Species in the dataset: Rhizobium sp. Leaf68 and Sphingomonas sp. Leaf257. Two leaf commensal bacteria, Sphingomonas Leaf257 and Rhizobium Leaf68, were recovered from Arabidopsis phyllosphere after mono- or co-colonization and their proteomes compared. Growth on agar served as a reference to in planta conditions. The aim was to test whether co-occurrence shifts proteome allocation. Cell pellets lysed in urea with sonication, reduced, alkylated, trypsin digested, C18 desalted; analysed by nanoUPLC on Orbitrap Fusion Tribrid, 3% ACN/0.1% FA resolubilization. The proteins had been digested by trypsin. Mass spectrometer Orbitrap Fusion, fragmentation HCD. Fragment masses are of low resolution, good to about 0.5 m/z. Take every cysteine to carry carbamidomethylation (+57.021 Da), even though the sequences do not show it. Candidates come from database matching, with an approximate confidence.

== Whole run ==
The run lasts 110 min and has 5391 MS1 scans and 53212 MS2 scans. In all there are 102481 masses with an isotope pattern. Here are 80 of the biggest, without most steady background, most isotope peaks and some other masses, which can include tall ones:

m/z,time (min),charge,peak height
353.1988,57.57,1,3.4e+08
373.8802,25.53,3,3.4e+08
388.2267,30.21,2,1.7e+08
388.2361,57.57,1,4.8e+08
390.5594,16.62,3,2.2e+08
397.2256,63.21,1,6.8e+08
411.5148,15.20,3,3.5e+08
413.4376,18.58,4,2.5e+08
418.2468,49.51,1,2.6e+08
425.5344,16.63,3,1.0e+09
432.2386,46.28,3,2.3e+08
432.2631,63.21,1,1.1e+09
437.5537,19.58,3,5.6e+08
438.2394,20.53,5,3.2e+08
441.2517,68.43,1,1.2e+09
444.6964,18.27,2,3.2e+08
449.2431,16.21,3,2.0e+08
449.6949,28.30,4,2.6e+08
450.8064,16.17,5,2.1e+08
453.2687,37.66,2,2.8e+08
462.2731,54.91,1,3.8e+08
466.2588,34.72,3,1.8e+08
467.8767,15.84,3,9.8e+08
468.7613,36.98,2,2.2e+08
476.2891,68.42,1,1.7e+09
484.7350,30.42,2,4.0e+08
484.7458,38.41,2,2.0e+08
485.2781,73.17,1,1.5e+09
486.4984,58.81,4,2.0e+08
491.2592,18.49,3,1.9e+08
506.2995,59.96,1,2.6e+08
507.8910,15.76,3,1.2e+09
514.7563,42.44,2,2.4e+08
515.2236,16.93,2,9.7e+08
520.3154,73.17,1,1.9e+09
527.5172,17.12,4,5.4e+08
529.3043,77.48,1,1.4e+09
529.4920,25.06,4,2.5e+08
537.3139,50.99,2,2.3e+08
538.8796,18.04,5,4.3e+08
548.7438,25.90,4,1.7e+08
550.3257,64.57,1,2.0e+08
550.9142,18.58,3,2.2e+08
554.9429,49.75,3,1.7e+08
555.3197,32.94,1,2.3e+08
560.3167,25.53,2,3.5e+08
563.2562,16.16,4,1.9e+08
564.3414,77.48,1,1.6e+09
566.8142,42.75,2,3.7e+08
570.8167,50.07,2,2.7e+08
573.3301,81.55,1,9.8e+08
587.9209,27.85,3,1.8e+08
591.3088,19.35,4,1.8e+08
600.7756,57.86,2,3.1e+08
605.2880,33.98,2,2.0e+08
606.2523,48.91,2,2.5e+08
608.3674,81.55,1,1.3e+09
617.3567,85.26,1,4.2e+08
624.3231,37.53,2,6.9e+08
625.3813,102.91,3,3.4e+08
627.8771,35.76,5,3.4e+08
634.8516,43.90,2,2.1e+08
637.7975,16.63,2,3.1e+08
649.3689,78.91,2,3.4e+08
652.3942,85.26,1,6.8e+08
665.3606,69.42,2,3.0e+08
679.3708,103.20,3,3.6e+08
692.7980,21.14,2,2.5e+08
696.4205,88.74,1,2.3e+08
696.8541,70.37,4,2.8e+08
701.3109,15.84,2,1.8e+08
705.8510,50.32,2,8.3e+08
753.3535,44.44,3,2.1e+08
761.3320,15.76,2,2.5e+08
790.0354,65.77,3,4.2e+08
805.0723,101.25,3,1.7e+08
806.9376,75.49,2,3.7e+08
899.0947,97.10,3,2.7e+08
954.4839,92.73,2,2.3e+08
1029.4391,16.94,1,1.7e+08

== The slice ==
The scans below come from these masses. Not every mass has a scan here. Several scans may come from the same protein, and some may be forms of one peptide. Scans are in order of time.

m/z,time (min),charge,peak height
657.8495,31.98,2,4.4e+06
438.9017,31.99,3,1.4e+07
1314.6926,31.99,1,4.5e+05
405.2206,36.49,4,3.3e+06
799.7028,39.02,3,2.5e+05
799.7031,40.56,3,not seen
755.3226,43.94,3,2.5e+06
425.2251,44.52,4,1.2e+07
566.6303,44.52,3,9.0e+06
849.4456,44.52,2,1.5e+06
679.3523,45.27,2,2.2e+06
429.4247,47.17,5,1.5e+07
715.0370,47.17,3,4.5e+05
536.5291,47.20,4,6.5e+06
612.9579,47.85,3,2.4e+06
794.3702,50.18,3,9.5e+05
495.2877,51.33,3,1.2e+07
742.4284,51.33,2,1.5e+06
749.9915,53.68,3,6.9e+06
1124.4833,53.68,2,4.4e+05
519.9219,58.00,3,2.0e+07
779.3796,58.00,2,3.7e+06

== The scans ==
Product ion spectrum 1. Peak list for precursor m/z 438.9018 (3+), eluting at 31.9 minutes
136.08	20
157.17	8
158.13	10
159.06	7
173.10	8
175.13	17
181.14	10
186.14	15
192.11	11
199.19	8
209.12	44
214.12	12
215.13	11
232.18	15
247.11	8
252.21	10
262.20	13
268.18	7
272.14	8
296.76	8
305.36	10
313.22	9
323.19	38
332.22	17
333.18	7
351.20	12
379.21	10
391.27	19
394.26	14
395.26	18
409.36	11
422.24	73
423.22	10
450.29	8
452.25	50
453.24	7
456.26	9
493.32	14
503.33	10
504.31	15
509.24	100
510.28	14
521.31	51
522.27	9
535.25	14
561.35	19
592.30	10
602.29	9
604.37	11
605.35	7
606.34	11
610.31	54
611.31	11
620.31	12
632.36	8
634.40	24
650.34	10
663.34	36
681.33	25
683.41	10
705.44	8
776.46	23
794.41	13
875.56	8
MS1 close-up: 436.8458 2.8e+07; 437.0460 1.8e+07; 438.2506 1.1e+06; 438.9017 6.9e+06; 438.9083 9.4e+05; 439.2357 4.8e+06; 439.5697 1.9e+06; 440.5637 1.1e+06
Interpreted peaks: 175.13 [y(1)+ +R] | 232.18 [y(2)+ +G] | 395.26 [y(3)+ +Y] | 452.25 [y(4)+ +G] | 509.24 [y(5)+ +G] | 610.31 [y(6)+ +T] | 681.33 [y(7)+ +A] | 794.41 [y(8)+ +L] | 209.12 [b(2)+ +AH] | 323.19 [b(3)+ +N] | 422.24 [b(4)+ +V] | 521.31 [b(5)+ +V] | 634.40 [b(6)+ +L] | 705.44 [b(7)+ +A] | 157.17 [y(1)-H2O+] | 158.13 [y(1)-NH3+] | 214.12 [y(2)-H2O+] | 875.56 [y(9)-H2O+] | 503.33 [b(5)-H2O+] | 504.31 [b(5)-NH3+] | 181.14 [a(2)+] | 394.26 [a(4)+] | 493.32 [a(5)+] | 136.08 [imm Y] | 423.22 [b(4)+ iso1] | 453.24 [y(4)+ iso1] | 510.28 [y(5)+ iso1] | 522.27 [b(5)+ iso1] | 611.31 [y(6)+ iso1]
Peptide call: AHNVVLATGGYGR
Match probability: 99%
Protein: Succinate dehydrogenase flavoprotein subunit (HKX05_09385, A0A7Y7QTB3, Sphingomonas sanguinis)

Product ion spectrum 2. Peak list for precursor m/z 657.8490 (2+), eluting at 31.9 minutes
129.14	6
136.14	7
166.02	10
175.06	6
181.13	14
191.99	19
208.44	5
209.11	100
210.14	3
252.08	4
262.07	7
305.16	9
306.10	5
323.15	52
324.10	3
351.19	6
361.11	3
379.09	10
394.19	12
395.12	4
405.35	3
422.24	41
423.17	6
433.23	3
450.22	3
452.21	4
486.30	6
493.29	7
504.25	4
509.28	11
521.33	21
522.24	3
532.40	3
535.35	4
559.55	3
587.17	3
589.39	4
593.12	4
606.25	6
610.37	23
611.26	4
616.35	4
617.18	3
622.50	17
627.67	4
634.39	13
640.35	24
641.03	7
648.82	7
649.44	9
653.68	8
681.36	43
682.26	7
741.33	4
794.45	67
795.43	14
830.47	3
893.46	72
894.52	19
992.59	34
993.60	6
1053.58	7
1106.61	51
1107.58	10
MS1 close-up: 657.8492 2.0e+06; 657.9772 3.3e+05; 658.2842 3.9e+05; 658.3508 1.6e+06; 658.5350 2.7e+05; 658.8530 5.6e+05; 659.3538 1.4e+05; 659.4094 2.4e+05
The same neutral mass as scan 1, at another charge and at about the same time. Recurring here: scan 1's b(5)+, b(6)+, y(1)+, y(4)+, y(5)+, y(6)+, y(7)+ and y(8)+.
Interpreted peaks: 175.06 [y(1)+ +R] | 452.21 [y(4)+ +GYG] | 509.28 [y(5)+ +G] | 610.37 [y(6)+ +T] | 681.36 [y(7)+ +A] | 794.45 [y(8)+ +L] | 893.46 [y(9)+ +V] | 992.59 [y(10)+ +V] | 1106.61 [y(11)+ +N] | 622.50 [y(12)++ +H] | 209.11 [b(2)+ +AH] | 323.15 [b(3)+ +N] | 422.24 [b(4)+ +V] | 521.33 [b(5)+ +V] | 634.39 [b(6)+ +L] | 305.16 [b(3)-H2O+] | 405.35 [b(4)-NH3+] | 504.25 [b(5)-NH3+] | 616.35 [b(6)-H2O+] | 181.13 [a(2)+] | 394.19 [a(4)+] | 493.29 [a(5)+] | 136.14 [imm Y] | 423.17 [b(4)+ iso1] | 522.24 [b(5)+ iso1] | 611.26 [y(6)+ iso1] | 682.26 [y(7)+ iso1] | 795.43 [y(8)+ iso1] | 894.52 [y(9)+ iso1] | 993.60 [y(10)+ iso1] | 1107.58 [y(11)+ iso1]
Peptide call: AHNVVLATGGYGR
Match probability: 99%
Protein: Succinate dehydrogenase flavoprotein subunit (HKX05_09385, A0A7Y7QTB3, Sphingomonas sanguinis)

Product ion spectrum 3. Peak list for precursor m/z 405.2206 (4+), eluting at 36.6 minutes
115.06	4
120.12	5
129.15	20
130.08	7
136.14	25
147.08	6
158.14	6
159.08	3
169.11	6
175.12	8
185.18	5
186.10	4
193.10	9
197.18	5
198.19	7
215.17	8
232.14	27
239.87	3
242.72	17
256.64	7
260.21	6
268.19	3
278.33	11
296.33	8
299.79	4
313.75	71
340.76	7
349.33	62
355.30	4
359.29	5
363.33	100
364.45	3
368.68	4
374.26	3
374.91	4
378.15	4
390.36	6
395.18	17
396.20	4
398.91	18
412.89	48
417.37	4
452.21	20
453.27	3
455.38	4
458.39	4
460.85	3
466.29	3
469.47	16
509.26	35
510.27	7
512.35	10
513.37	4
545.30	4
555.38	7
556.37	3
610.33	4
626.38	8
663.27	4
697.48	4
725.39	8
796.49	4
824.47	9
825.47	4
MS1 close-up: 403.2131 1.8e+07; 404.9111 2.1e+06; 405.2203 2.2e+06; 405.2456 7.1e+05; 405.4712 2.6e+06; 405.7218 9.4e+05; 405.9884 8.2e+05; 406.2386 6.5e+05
Relative to scan 1, this peptide measures about 303.17 Da heavier. Shared peaks include that scan's y(1)+, y(2)+, y(3)+, y(4)+, y(5)+ and y(6)+. Moved by the same mass: scan 1's b(2)+ to 512.35 (b(4)+ here), b(3)+ to 626.38 (b(5)+ here), b(4)+ to 725.39 (b(6)+ here), b(5)+ to 824.47 (b(7)+ here).
Interpreted peaks: 175.12 [y(1)+ +R] | 232.14 [y(2)+ +G] | 395.18 [y(3)+ +Y] | 452.21 [y(4)+ +G] | 509.26 [y(5)+ +G] | 610.33 [y(6)+ +T] | 512.35 [b(4)+] | 626.38 [b(5)+ +N] | 313.75 [b(5)++] | 725.39 [b(6)+ +V] | 363.33 [b(6)++] | 824.47 [b(7)+ +V] | 412.89 [b(7)++] | 469.47 [b(8)++ +L] | 555.38 [b(10)++ +AT] | 158.14 [y(1)-NH3+] | 378.15 [y(3)-NH3+] | 136.14 [imm Y] | 396.20 [y(3)+ iso1] | 453.27 [y(4)+ iso1] | 510.27 [y(5)+ iso1] | 513.37 [b(4)+ iso1] | 825.47 [b(7)+ iso1]
Peptide call: FRAHNVVLATGGYGR
Match probability: 99%
Protein: Succinate dehydrogenase flavoprotein subunit (HKX05_09385, A0A7Y7QTB3, Sphingomonas sanguinis)

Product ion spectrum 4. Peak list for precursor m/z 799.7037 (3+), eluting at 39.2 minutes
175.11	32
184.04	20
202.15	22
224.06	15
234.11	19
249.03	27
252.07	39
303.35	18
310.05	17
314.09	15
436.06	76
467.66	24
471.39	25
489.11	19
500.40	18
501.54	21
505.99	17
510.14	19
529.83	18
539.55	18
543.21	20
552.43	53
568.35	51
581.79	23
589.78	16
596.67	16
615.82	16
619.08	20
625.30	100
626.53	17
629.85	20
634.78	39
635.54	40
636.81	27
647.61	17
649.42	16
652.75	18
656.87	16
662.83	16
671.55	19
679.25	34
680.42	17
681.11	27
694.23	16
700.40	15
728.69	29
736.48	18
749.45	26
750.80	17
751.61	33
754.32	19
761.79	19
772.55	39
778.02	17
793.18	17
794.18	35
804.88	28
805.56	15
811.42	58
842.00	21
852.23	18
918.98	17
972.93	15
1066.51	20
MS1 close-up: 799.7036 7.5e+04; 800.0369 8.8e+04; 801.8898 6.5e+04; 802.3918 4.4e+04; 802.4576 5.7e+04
Interpreted peaks: 175.11 [y(1)+ +R] | 471.39 [y(4)+ +PAQ] | 568.35 [y(5)+ +P] | 625.30 [y(6)+ +G] | 754.32 [y(7)+ +E] | 811.42 [y(8)+ +G] | 918.98 [y(17)++] | 805.56 [b(6)+] | 1066.51 [b(9)+ +GGM(ox)] | 671.55 [b(11)++ +M(ox)Q] | 728.69 [b(12)++ +N]
Peptide call: IYQRPFGGM(ox)M(ox)QNMGEGPPAQR
Match probability: 65%
Alternative assignments: IYQRPFGGM(ox)MQNM(ox)GEGPPAQR, probability 30%
The doubt is over which residue is modified.
Protein: Succinate dehydrogenase flavoprotein subunit (HKX05_09385, A0A7Y7QTB3, Sphingomonas sanguinis)

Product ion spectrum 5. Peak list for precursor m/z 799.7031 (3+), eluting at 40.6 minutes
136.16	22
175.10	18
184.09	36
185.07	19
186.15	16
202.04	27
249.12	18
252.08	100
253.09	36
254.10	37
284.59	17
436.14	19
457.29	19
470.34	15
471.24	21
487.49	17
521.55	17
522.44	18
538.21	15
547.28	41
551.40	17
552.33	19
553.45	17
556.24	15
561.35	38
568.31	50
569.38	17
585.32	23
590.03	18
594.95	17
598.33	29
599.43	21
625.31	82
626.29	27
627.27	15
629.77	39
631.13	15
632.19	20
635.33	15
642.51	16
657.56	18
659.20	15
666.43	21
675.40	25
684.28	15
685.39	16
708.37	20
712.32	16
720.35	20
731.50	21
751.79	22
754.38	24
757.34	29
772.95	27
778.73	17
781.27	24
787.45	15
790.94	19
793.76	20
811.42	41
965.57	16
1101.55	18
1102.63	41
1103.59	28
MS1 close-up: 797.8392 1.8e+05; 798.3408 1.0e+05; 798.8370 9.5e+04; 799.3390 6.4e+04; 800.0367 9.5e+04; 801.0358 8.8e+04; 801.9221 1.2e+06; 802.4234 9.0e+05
Interpreted peaks: 175.10 [y(1)+ +R] | 471.24 [y(4)+ +PAQ] | 568.31 [y(5)+ +P] | 625.31 [y(6)+ +G] | 754.38 [y(7)+ +E] | 811.42 [y(8)+ +G] | 666.43 [y(12)++] | 561.35 [b(4)+] | 720.35 [b(12)++] | 787.45 [b(6)-H2O+] | 249.12 [a(2)+] | 136.16 [imm Y] | 569.38 [y(5)+ iso1] | 626.29 [y(6)+ iso1]
Peptide call: IYQRPFGGM(ox)MQNM(ox)GEGPPAQR
Match probability: 65%
Alternative assignments: IYQRPFGGMM(ox)QNM(ox)GEGPPAQR, probability 30%; IYQRPFGGM(ox)M(ox)QNMGEGPPAQR, probability 5%
The doubt is over which residue is modified.
Protein: Succinate dehydrogenase flavoprotein subunit (HKX05_09385, A0A7Y7QTB3, Sphingomonas sanguinis)

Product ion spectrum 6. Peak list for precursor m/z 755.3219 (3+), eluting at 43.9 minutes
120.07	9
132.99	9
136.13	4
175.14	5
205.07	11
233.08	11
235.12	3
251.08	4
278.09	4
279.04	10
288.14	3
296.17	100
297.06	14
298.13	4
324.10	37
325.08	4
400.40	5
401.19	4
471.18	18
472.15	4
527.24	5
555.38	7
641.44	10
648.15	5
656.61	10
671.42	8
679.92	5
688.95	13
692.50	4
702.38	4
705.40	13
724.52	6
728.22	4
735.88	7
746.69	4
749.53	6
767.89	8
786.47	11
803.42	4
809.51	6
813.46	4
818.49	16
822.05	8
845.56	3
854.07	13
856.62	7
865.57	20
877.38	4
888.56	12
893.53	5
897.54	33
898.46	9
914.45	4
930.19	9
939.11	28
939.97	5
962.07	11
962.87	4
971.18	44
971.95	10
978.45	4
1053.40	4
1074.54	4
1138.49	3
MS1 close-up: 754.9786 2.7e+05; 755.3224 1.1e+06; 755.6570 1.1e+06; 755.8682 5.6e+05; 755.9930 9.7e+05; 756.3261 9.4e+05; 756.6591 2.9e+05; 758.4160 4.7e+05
Interpreted peaks: 175.14 [y(1)+ +R] | 288.14 [y(2)+ +L] | 705.40 [y(7)+] | 877.38 [y(9)+ +GD] | 978.45 [y(10)+ +T] | 1138.49 [y(11)+ +C] | 688.95 [y(13)++ +HT] | 724.52 [y(14)++ +A] | 767.89 [y(15)++ +S] | 818.49 [y(16)++ +T] | 854.07 [y(17)++ +A] | 897.54 [y(18)++ +S] | 971.18 [y(19)++ +F] | 324.10 [b(2)+ +CY] | 471.18 [b(3)+ +F] | 939.11 [b(18)++] | 803.42 [y(8)-NH3+] | 962.07 [y(19)-H2O++] | 132.99 [a(1)+] | 296.17 [a(2)+] | 888.56 [b(8)+ or y(18)-H2O++] | 749.53 [p-H2O+++] | 120.07 [imm F] | 136.13 [imm Y] | 472.15 [b(3)+ iso1]
Peptide call: CYFSATSAHTCTGDGGGM(ox)VLR
Match probability: 99%
Protein: Succinate dehydrogenase flavoprotein subunit (HKX05_09385, A0A7Y7QTB3, Sphingomonas sanguinis)

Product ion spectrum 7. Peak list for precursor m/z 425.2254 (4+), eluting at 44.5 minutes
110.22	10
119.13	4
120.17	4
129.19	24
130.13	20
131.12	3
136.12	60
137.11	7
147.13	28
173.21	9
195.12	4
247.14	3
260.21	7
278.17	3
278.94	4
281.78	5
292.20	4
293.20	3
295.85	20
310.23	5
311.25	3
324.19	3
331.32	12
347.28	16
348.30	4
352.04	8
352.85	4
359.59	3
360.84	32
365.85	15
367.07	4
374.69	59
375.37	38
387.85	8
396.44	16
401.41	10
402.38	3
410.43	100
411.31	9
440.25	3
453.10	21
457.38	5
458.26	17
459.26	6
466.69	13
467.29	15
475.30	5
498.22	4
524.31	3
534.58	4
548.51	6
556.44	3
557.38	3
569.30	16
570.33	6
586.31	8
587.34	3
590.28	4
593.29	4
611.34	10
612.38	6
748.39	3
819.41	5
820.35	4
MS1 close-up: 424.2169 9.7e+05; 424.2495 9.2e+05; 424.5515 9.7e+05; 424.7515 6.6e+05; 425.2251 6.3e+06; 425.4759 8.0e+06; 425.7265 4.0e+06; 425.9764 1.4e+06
Interpreted peaks: 147.13 [y(1)+ +K] | 260.21 [y(2)+ +L] | 347.28 [y(3)+ +S] | 475.30 [y(4)+ +Q] | 440.25 [y(7)++ +LYQ] | 498.22 [b(5)+] | 611.34 [b(6)+ +L] | 374.69 [b(7)++ +H] | 819.41 [b(8)+ +A] | 410.43 [b(8)++] | 548.51 [b(10)++ +LY] | 129.19 [y(1)-H2O+] | 278.17 [b(3)-H2O+] | 593.29 [b(6)-H2O+] | 365.85 [b(7)-H2O++ or b(10)+++] | 466.69 [b(9)++ or y(8)-H2O++] | 110.22 [imm H] | 136.12 [imm Y]
Peptide call: TGHAMLHALYQQSLK
Match probability: 99%
Protein: Succinate dehydrogenase flavoprotein subunit (HKX05_09385, A0A7Y7QTB3, Sphingomonas sanguinis)

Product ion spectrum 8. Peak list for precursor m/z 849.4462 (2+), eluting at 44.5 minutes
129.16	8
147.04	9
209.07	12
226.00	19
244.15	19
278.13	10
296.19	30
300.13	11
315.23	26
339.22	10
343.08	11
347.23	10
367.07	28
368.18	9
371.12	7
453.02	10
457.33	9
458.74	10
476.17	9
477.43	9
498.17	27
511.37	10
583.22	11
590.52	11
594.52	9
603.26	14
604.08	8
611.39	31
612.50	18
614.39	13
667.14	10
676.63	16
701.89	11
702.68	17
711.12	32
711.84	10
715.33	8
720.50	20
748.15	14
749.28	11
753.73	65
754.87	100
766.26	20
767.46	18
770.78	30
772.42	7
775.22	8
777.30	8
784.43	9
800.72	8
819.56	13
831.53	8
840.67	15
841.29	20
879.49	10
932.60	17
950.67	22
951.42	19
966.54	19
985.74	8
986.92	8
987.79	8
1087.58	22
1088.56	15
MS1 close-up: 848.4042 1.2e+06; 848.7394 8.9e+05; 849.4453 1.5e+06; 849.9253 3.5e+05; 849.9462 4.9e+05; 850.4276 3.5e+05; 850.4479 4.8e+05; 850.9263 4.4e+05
The same neutral mass as scan 7, at another charge and at about the same time. The peaks in common include scan 7's b(5)+, b(6)+, b(8)+, y(1)+ and y(3)+.
Interpreted peaks: 147.04 [y(1)+ +K] | 347.23 [y(3)+ +SL] | 603.26 [y(5)+ +QQ] | 766.26 [y(6)+ +Y] | 879.49 [y(7)+ +L] | 950.67 [y(8)+ +A] | 1087.58 [y(9)+ +H] | 701.89 [y(12)++ +AML] | 770.78 [y(13)++ +H] | 296.19 [b(3)+ +TGH] | 367.07 [b(4)+ +A] | 498.17 [b(5)+ +M] | 611.39 [b(6)+ +L] | 819.56 [b(8)+ +HA] | 129.16 [y(1)-H2O+] | 457.33 [y(4)-H2O+] | 278.13 [b(3)-H2O+] | 339.22 [a(4)+] | 583.22 [a(6)+] | 932.60 [b(9)+ or y(8)-H2O+] | 840.67 [p-H2O++] | 368.18 [b(4)+ iso1] | 1088.56 [y(9)+ iso1]
Peptide call: TGHAMLHALYQQSLK
Match probability: 99%
Protein: Succinate dehydrogenase flavoprotein subunit (HKX05_09385, A0A7Y7QTB3, Sphingomonas sanguinis)

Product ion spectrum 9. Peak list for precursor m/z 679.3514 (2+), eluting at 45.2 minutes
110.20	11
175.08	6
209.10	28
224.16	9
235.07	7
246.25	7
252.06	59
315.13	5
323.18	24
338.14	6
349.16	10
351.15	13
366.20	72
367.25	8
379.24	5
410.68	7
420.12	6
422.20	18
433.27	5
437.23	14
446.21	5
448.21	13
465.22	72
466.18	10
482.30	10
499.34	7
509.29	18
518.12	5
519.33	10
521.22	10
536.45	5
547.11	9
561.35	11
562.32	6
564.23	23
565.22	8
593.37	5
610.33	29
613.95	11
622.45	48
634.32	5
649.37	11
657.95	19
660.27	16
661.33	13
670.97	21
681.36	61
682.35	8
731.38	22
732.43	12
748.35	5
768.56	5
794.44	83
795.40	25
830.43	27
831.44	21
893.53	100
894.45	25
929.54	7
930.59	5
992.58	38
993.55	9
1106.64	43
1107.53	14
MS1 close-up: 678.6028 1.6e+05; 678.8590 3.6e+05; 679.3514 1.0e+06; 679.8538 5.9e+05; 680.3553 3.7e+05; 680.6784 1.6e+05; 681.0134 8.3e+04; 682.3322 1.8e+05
Relative to scan 1, the neutral mass is about 43.00 Da heavier. The peaks in common include scan 1's y(1)+, y(5)+, y(6)+, y(7)+ and y(8)+. Moved by the same mass: scan 1's b(2)+ to 252.06, b(3)+ to 366.20, b(4)+ to 465.22, b(5)+ to 564.23, b(7)+ to 748.35.
Interpreted peaks: 175.08 [y(1)+ +R] | 509.29 [y(5)+] | 610.33 [y(6)+ +T] | 681.36 [y(7)+ +A] | 794.44 [y(8)+ +L] | 893.53 [y(9)+ +V] | 992.58 [y(10)+ +V] | 1106.64 [y(11)+ +N] | 622.45 [y(12)++ +H] | 252.06 [b(2)+ +(carb)-AH] | 366.20 [b(3)+ +N] | 465.22 [b(4)+ +V] | 564.23 [b(5)+ +V] | 748.35 [b(7)+ +LA] | 482.30 [b(10)++ +TGG] | 593.37 [y(6)-NH3+] | 235.07 [b(2)-NH3+] | 349.16 [b(3)-NH3+] | 448.21 [b(4)-NH3+] | 731.38 [b(7)-NH3+] | 224.16 [a(2)+] | 338.14 [a(3)+] | 437.23 [a(4)+] | 536.45 [a(5)+] | 649.37 [a(6)+] | 110.20 [imm H] | 367.25 [b(3)+ iso1] | 466.18 [b(4)+ iso1] | 565.22 [b(5)+ iso1] | 682.35 [y(7)+ iso1] | 732.43 [b(7)-NH3+ iso1] | 795.40 [y(8)+ iso1] | 894.45 [y(9)+ iso1] | 993.55 [y(10)+ iso1] | 1107.53 [y(11)+ iso1]
Peptide call: (carb)-AHNVVLATGGYGR
Match probability: 85%
Protein: Succinate dehydrogenase flavoprotein subunit (HKX05_09385, A0A7Y7QTB3, Sphingomonas sanguinis)

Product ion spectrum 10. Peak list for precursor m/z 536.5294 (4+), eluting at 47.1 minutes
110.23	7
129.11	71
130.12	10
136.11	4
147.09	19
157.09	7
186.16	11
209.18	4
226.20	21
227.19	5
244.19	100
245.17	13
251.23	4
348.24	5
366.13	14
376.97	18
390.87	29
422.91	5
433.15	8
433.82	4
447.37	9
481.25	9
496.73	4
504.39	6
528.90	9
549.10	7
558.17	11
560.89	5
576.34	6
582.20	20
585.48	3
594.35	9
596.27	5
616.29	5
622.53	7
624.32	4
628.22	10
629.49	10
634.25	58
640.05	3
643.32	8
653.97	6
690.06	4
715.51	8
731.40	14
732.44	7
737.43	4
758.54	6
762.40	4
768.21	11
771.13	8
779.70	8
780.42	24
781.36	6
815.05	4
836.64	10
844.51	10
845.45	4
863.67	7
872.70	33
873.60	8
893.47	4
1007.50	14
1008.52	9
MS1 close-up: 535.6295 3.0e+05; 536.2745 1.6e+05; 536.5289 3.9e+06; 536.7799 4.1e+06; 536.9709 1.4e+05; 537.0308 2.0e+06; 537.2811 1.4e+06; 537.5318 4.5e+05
Interpreted peaks: 147.09 [y(1)+ +K] | 244.19 [y(2)+ +P] | 157.09 [b(2)+ +GV] | 643.32 [b(7)+] | 780.42 [b(8)+ +H] | 893.47 [b(9)+ +I] | 447.37 [b(9)++] | 528.90 [b(10)++ +Y] | 585.48 [b(11)++ +L] | 653.97 [b(12)++ +H] | 768.21 [b(14)++ +LD] | 836.64 [b(15)++ +H] | 558.17 [b(15)+++] | 634.25 [b(17)+++ +ID] | 226.20 [y(2)-H2O+] | 762.40 [b(8)-H2O+] | 186.16 [a(3)+] | 129.11 [a(2)+ or y(1)-H2O+] | 390.87 [b(8)++ or b(11)+++] | 110.23 [imm H] | 136.11 [imm Y] | 781.36 [b(8)+ iso1]
Peptide call: GVGKEGDHIYLHLDHIDPK
Match probability: 99%
Protein: Succinate dehydrogenase flavoprotein subunit (HKX05_09385, A0A7Y7QTB3, Sphingomonas sanguinis)

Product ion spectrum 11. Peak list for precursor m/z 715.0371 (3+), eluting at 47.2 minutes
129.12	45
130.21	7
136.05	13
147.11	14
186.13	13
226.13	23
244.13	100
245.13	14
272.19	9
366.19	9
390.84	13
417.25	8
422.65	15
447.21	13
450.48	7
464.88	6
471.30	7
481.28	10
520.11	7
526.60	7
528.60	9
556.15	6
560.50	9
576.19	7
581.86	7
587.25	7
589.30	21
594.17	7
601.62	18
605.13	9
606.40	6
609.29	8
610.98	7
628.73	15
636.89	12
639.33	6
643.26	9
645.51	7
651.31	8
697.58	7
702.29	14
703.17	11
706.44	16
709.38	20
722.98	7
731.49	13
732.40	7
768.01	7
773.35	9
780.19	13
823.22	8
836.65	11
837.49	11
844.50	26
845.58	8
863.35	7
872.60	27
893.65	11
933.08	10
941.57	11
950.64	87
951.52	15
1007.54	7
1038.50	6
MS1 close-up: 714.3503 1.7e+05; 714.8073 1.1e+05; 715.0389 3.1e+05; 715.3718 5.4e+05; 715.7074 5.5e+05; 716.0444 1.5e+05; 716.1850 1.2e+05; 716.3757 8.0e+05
The same neutral mass as scan 10, in a different charge state and at about the same time. Shared peaks include that scan's b(7)+, b(8)+, b(9)++, b(14)++, b(15)++, y(1)+ and y(2)+.
Interpreted peaks: 147.11 [y(1)+ +K] | 244.13 [y(2)+ +P] | 609.29 [y(5)+ +HID] | 837.49 [y(7)+ +LD] | 601.62 [y(15)+++] | 471.30 [b(5)+] | 643.26 [b(7)+ +GD] | 780.19 [b(8)+ +H] | 447.21 [b(9)++ +I] | 768.01 [b(14)++] | 836.65 [b(15)++ +H] | 950.64 [b(17)++ +ID] | 226.13 [y(2)-H2O+] | 1038.50 [b(10)-H2O+] | 941.57 [b(17)-H2O++] | 186.13 [a(3)+] | 129.12 [a(2)+ or y(1)-H2O+] | 390.84 [b(8)++ or b(11)+++] | 709.38 [p-H2O+++] | 136.05 [imm Y]
Peptide call: GVGKEGDHIYLHLDHIDPK
Match probability: 99%
Protein: Succinate dehydrogenase flavoprotein subunit (HKX05_09385, A0A7Y7QTB3, Sphingomonas sanguinis)

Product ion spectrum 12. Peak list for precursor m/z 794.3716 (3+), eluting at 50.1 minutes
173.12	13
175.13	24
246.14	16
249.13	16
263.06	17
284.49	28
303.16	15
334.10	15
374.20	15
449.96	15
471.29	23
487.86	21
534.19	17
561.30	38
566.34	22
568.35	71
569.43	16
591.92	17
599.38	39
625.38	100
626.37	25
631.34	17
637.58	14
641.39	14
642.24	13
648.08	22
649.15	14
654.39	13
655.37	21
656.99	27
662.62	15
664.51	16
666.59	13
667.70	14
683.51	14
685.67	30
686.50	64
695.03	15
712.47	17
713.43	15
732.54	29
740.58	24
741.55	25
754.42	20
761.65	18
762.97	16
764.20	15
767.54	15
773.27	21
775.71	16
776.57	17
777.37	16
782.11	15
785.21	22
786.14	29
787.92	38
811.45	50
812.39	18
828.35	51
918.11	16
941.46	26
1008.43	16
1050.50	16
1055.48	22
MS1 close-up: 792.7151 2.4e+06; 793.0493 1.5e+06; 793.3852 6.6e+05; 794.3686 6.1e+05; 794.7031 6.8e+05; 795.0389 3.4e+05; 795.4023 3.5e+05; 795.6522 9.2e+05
Interpreted peaks: 175.13 [y(1)+ +R] | 303.16 [y(2)+ +Q] | 374.20 [y(3)+ +A] | 471.29 [y(4)+ +P] | 568.35 [y(5)+ +P] | 625.38 [y(6)+ +G] | 754.42 [y(7)+ +E] | 811.45 [y(8)+ +G] | 666.59 [y(12)++] | 561.30 [b(4)+] | 1050.50 [b(9)+] | 655.37 [b(11)++ +MQ] | 712.47 [b(12)++ +N] | 786.14 [b(13)++ +M(ox)] | 941.46 [y(9)-NH3+] | 1055.48 [y(10)-NH3+] | 641.39 [b(5)-NH3+] | 249.13 [a(2)+] | 569.43 [y(5)+ iso1] | 626.37 [y(6)+ iso1] | 812.39 [y(8)+ iso1]
Peptide call: IYQRPFGGMMQNM(ox)GEGPPAQR
Match probability: 80%
Alternative assignments: IYQRPFGGMM(ox)QNMGEGPPAQR, probability 15%
The doubt is over which residue is modified.
Protein: Succinate dehydrogenase flavoprotein subunit (HKX05_09385, A0A7Y7QTB3, Sphingomonas sanguinis)

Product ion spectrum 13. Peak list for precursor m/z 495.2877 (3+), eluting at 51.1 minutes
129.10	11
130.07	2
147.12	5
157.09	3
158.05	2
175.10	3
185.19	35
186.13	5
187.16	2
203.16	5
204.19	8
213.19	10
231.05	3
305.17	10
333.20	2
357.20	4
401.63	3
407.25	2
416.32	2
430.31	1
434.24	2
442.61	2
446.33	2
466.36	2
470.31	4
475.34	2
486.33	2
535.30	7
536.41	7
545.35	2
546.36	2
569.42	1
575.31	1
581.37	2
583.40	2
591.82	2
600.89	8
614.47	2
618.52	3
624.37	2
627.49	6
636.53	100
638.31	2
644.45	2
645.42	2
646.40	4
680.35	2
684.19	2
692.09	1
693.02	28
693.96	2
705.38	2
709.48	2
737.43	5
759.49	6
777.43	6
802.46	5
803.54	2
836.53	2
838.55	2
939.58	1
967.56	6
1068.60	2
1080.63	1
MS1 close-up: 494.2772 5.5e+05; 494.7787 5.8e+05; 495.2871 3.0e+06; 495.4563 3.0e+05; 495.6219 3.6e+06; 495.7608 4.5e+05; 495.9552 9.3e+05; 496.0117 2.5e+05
Interpreted peaks: 147.12 [y(1)+ +K] | 204.19 [y(2)+ +G] | 305.17 [y(3)+ +T] | 434.24 [y(4)+ +E] | 535.30 [y(5)+ +T] | 705.38 [y(7)+ +GI] | 802.46 [y(8)+ +P] | 600.89 [y(11)++ +ERL] | 636.53 [y(12)++ +A] | 693.02 [y(13)++ +L] | 213.19 [b(2)+ +VL] | 836.53 [b(8)+] | 129.10 [y(1)-H2O+] | 416.32 [y(4)-H2O+] | 581.37 [b(11)-H2O++] | 185.19 [a(2)+] | 803.54 [y(8)+ iso1]
Peptide call: VLAERLPGITETGK
Match probability: 99%
Protein: Succinate dehydrogenase flavoprotein subunit (HKX05_09385, A0A7Y7QTB3, Sphingomonas sanguinis)

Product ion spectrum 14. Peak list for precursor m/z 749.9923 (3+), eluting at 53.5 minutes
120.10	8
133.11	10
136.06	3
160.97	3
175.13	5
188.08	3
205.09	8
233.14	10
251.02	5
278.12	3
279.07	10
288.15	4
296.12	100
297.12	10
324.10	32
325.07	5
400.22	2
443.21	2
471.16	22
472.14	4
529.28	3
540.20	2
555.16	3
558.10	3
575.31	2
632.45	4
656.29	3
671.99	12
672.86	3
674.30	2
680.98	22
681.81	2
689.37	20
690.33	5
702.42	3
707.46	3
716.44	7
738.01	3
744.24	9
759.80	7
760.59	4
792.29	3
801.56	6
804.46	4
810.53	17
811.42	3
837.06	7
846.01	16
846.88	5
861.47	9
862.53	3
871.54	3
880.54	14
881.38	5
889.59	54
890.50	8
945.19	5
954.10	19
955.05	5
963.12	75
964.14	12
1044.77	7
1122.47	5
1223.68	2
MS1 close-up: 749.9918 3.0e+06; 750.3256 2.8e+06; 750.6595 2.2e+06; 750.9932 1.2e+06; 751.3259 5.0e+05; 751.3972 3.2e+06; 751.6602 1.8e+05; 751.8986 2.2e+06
Compared with scan 6, this peptide measures about 15.99 Da lighter. The peaks in common include scan 6's b(2)+, b(3)+ and y(1)+. Moved by the same mass, divided by the ion's charge: that scan's y(7)+ to 689.37, y(9)+ to 861.47, y(11)+ to 1122.47, y(13)++ to 680.98, y(14)++ to 716.44.
Interpreted peaks: 175.13 [y(1)+ +R] | 575.31 [y(5)+] | 632.45 [y(6)+ +G] | 689.37 [y(7)+ +G] | 804.46 [y(8)+ +D] | 861.47 [y(9)+ +G] | 1122.47 [y(11)+ +CT] | 1223.68 [y(12)+ +T] | 680.98 [y(13)++ +H] | 716.44 [y(14)++ +A] | 759.80 [y(15)++ +S] | 810.53 [y(16)++ +T] | 846.01 [y(17)++ +A] | 889.59 [y(18)++ +S] | 963.12 [y(19)++ +F] | 324.10 [b(2)+ +CY] | 471.16 [b(3)+ +F] | 558.10 [b(4)+ +S] | 671.99 [y(13)-H2O++] | 880.54 [y(18)-H2O++] | 954.10 [y(19)-H2O++] | 540.20 [b(4)-H2O+] | 133.11 [a(1)+] | 296.12 [a(2)+] | 443.21 [a(3)+] | 744.24 [p-H2O+++] | 120.10 [imm F] | 136.06 [imm Y] | 472.14 [b(3)+ iso1] | 690.33 [y(7)+ iso1] | 862.53 [y(9)+ iso1]
Peptide call: CYFSATSAHTCTGDGGGMVLR
Match probability: 99%
Protein: Succinate dehydrogenase flavoprotein subunit (HKX05_09385, A0A7Y7QTB3, Sphingomonas sanguinis)

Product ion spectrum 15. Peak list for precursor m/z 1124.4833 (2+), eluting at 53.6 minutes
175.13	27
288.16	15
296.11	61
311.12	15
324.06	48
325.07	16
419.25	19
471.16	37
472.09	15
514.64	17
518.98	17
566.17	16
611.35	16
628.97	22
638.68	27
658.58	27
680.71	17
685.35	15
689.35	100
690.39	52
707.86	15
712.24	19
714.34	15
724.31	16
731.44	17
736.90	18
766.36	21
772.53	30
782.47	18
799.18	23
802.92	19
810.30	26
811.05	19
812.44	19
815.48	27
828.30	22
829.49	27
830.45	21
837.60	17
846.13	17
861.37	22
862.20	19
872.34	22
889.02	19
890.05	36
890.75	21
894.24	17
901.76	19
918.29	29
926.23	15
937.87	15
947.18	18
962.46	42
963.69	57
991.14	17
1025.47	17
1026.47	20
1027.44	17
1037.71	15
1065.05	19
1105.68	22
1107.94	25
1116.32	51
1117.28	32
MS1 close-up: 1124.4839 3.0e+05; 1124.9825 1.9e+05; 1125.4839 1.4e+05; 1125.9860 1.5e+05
The same neutral mass as scan 14, at another charge and at about the same time. Recurring here: that scan's b(2)+, b(3)+, y(1)+, y(7)+, y(9)+ and y(16)++.
Interpreted peaks: 175.13 [y(1)+ +R] | 288.16 [y(2)+ +L] | 689.35 [y(7)+] | 861.37 [y(9)+ +GD] | 962.46 [y(10)+ +T] | 810.30 [y(16)++] | 324.06 [b(2)+ +CY] | 471.16 [b(3)+ +F] | 1025.47 [b(9)+] | 712.24 [b(6)-H2O+] | 296.11 [a(2)+] | 1116.32 [p-NH3++] | 472.09 [b(3)+ iso1] | 690.39 [y(7)+ iso1]
Peptide call: CYFSATSAHTCTGDGGGMVLR
Match probability: 99%
Protein: Succinate dehydrogenase flavoprotein subunit (HKX05_09385, A0A7Y7QTB3, Sphingomonas sanguinis)

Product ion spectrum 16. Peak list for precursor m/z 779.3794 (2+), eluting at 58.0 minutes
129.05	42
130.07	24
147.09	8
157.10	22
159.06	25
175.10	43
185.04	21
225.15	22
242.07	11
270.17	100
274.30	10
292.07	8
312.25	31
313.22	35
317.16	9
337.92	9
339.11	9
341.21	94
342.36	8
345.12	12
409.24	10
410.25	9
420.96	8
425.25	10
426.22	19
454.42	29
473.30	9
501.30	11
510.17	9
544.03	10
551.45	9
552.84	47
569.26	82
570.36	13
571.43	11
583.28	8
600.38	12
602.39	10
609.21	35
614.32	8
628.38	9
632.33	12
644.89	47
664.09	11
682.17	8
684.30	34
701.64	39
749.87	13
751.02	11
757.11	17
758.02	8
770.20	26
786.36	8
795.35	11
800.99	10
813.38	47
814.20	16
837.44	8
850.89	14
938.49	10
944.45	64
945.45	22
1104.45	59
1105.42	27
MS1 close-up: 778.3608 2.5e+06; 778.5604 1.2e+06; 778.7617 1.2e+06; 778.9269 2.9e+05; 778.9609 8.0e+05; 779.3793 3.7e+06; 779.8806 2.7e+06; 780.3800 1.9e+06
Interpreted peaks: 175.10 [y(1)+ +R] | 312.25 [y(2)+ +H] | 425.25 [y(3)+ +I] | 569.26 [y(5)+ +GS] | 684.30 [y(6)+ +D] | 813.38 [y(7)+ +E] | 944.45 [y(8)+ +M] | 1104.45 [y(9)+ +C] | 552.84 [y(9)++] | 609.21 [y(10)++ +L] | 644.89 [y(11)++ +A] | 701.64 [y(12)++ +I] | 157.10 [b(2)+ +GV] | 270.17 [b(3)+ +I] | 341.21 [b(4)+ +A] | 454.42 [b(5)+ +L] | 614.32 [b(6)+ +C] | 795.35 [y(7)-H2O+] | 129.05 [a(2)+] | 313.22 [a(4)+] | 426.22 [a(5)+] | 570.36 [y(5)+ iso1] | 814.20 [y(7)+ iso1] | 945.45 [y(8)+ iso1] | 1105.42 [y(9)+ iso1]
Peptide call: GVIALCMEDGSIHR
Match probability: 99%
Protein: Succinate dehydrogenase flavoprotein subunit (HKX05_09385, A0A7Y7QTB3, Sphingomonas sanguinis)

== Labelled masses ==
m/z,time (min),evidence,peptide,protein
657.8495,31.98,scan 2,AHNVVLATGGYGR,Succinate dehydrogenase flavoprotein subunit (A0A7Y7QTB3)
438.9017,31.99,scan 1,AHNVVLATGGYGR,Succinate dehydrogenase flavoprotein subunit (A0A7Y7QTB3)
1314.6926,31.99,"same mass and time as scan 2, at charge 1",AHNVVLATGGYGR,Succinate dehydrogenase flavoprotein subunit (A0A7Y7QTB3)
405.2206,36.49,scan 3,FRAHNVVLATGGYGR,Succinate dehydrogenase flavoprotein subunit (A0A7Y7QTB3)
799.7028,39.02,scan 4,IYQRPFGGM(ox)M(ox)QNMGEGPPAQR (site uncertain),Succinate dehydrogenase flavoprotein subunit (A0A7Y7QTB3)
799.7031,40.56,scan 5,IYQRPFGGM(ox)MQNM(ox)GEGPPAQR (site uncertain),Succinate dehydrogenase flavoprotein subunit (A0A7Y7QTB3)
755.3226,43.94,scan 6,CYFSATSAHTCTGDGGGM(ox)VLR,Succinate dehydrogenase flavoprotein subunit (A0A7Y7QTB3)
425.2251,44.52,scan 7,TGHAMLHALYQQSLK,Succinate dehydrogenase flavoprotein subunit (A0A7Y7QTB3)
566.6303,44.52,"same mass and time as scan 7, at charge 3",TGHAMLHALYQQSLK,Succinate dehydrogenase flavoprotein subunit (A0A7Y7QTB3)
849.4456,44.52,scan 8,TGHAMLHALYQQSLK,Succinate dehydrogenase flavoprotein subunit (A0A7Y7QTB3)
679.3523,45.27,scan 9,(carb)-AHNVVLATGGYGR,Succinate dehydrogenase flavoprotein subunit (A0A7Y7QTB3)
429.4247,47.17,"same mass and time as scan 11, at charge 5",GVGKEGDHIYLHLDHIDPK,Succinate dehydrogenase flavoprotein subunit (A0A7Y7QTB3)
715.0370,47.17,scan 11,GVGKEGDHIYLHLDHIDPK,Succinate dehydrogenase flavoprotein subunit (A0A7Y7QTB3)
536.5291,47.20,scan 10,GVGKEGDHIYLHLDHIDPK,Succinate dehydrogenase flavoprotein subunit (A0A7Y7QTB3)
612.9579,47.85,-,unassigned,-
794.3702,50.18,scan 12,IYQRPFGGMMQNM(ox)GEGPPAQR (site uncertain),Succinate dehydrogenase flavoprotein subunit (A0A7Y7QTB3)
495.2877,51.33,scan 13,VLAERLPGITETGK,Succinate dehydrogenase flavoprotein subunit (A0A7Y7QTB3)
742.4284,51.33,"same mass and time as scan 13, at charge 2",VLAERLPGITETGK,Succinate dehydrogenase flavoprotein subunit (A0A7Y7QTB3)
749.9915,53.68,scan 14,CYFSATSAHTCTGDGGGMVLR,Succinate dehydrogenase flavoprotein subunit (A0A7Y7QTB3)
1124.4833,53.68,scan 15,CYFSATSAHTCTGDGGGMVLR,Succinate dehydrogenase flavoprotein subunit (A0A7Y7QTB3)
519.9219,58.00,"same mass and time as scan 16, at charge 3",GVIALCMEDGSIHR,Succinate dehydrogenase flavoprotein subunit (A0A7Y7QTB3)
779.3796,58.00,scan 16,GVIALCMEDGSIHR,Succinate dehydrogenase flavoprotein subunit (A0A7Y7QTB3)

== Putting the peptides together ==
- Scans 1, 2, 3, 4, 5, 6, 7, 8, 9, 10, 11, 12, 13, 14, 15 and 16: 8 peptides of Succinate dehydrogenase flavoprotein subunit (HKX05_09385, A0A7Y7QTB3, Sphingomonas sanguinis). These scans cover residues 119-139, 147-161, 185-234 and 308-340 of its 602 residues.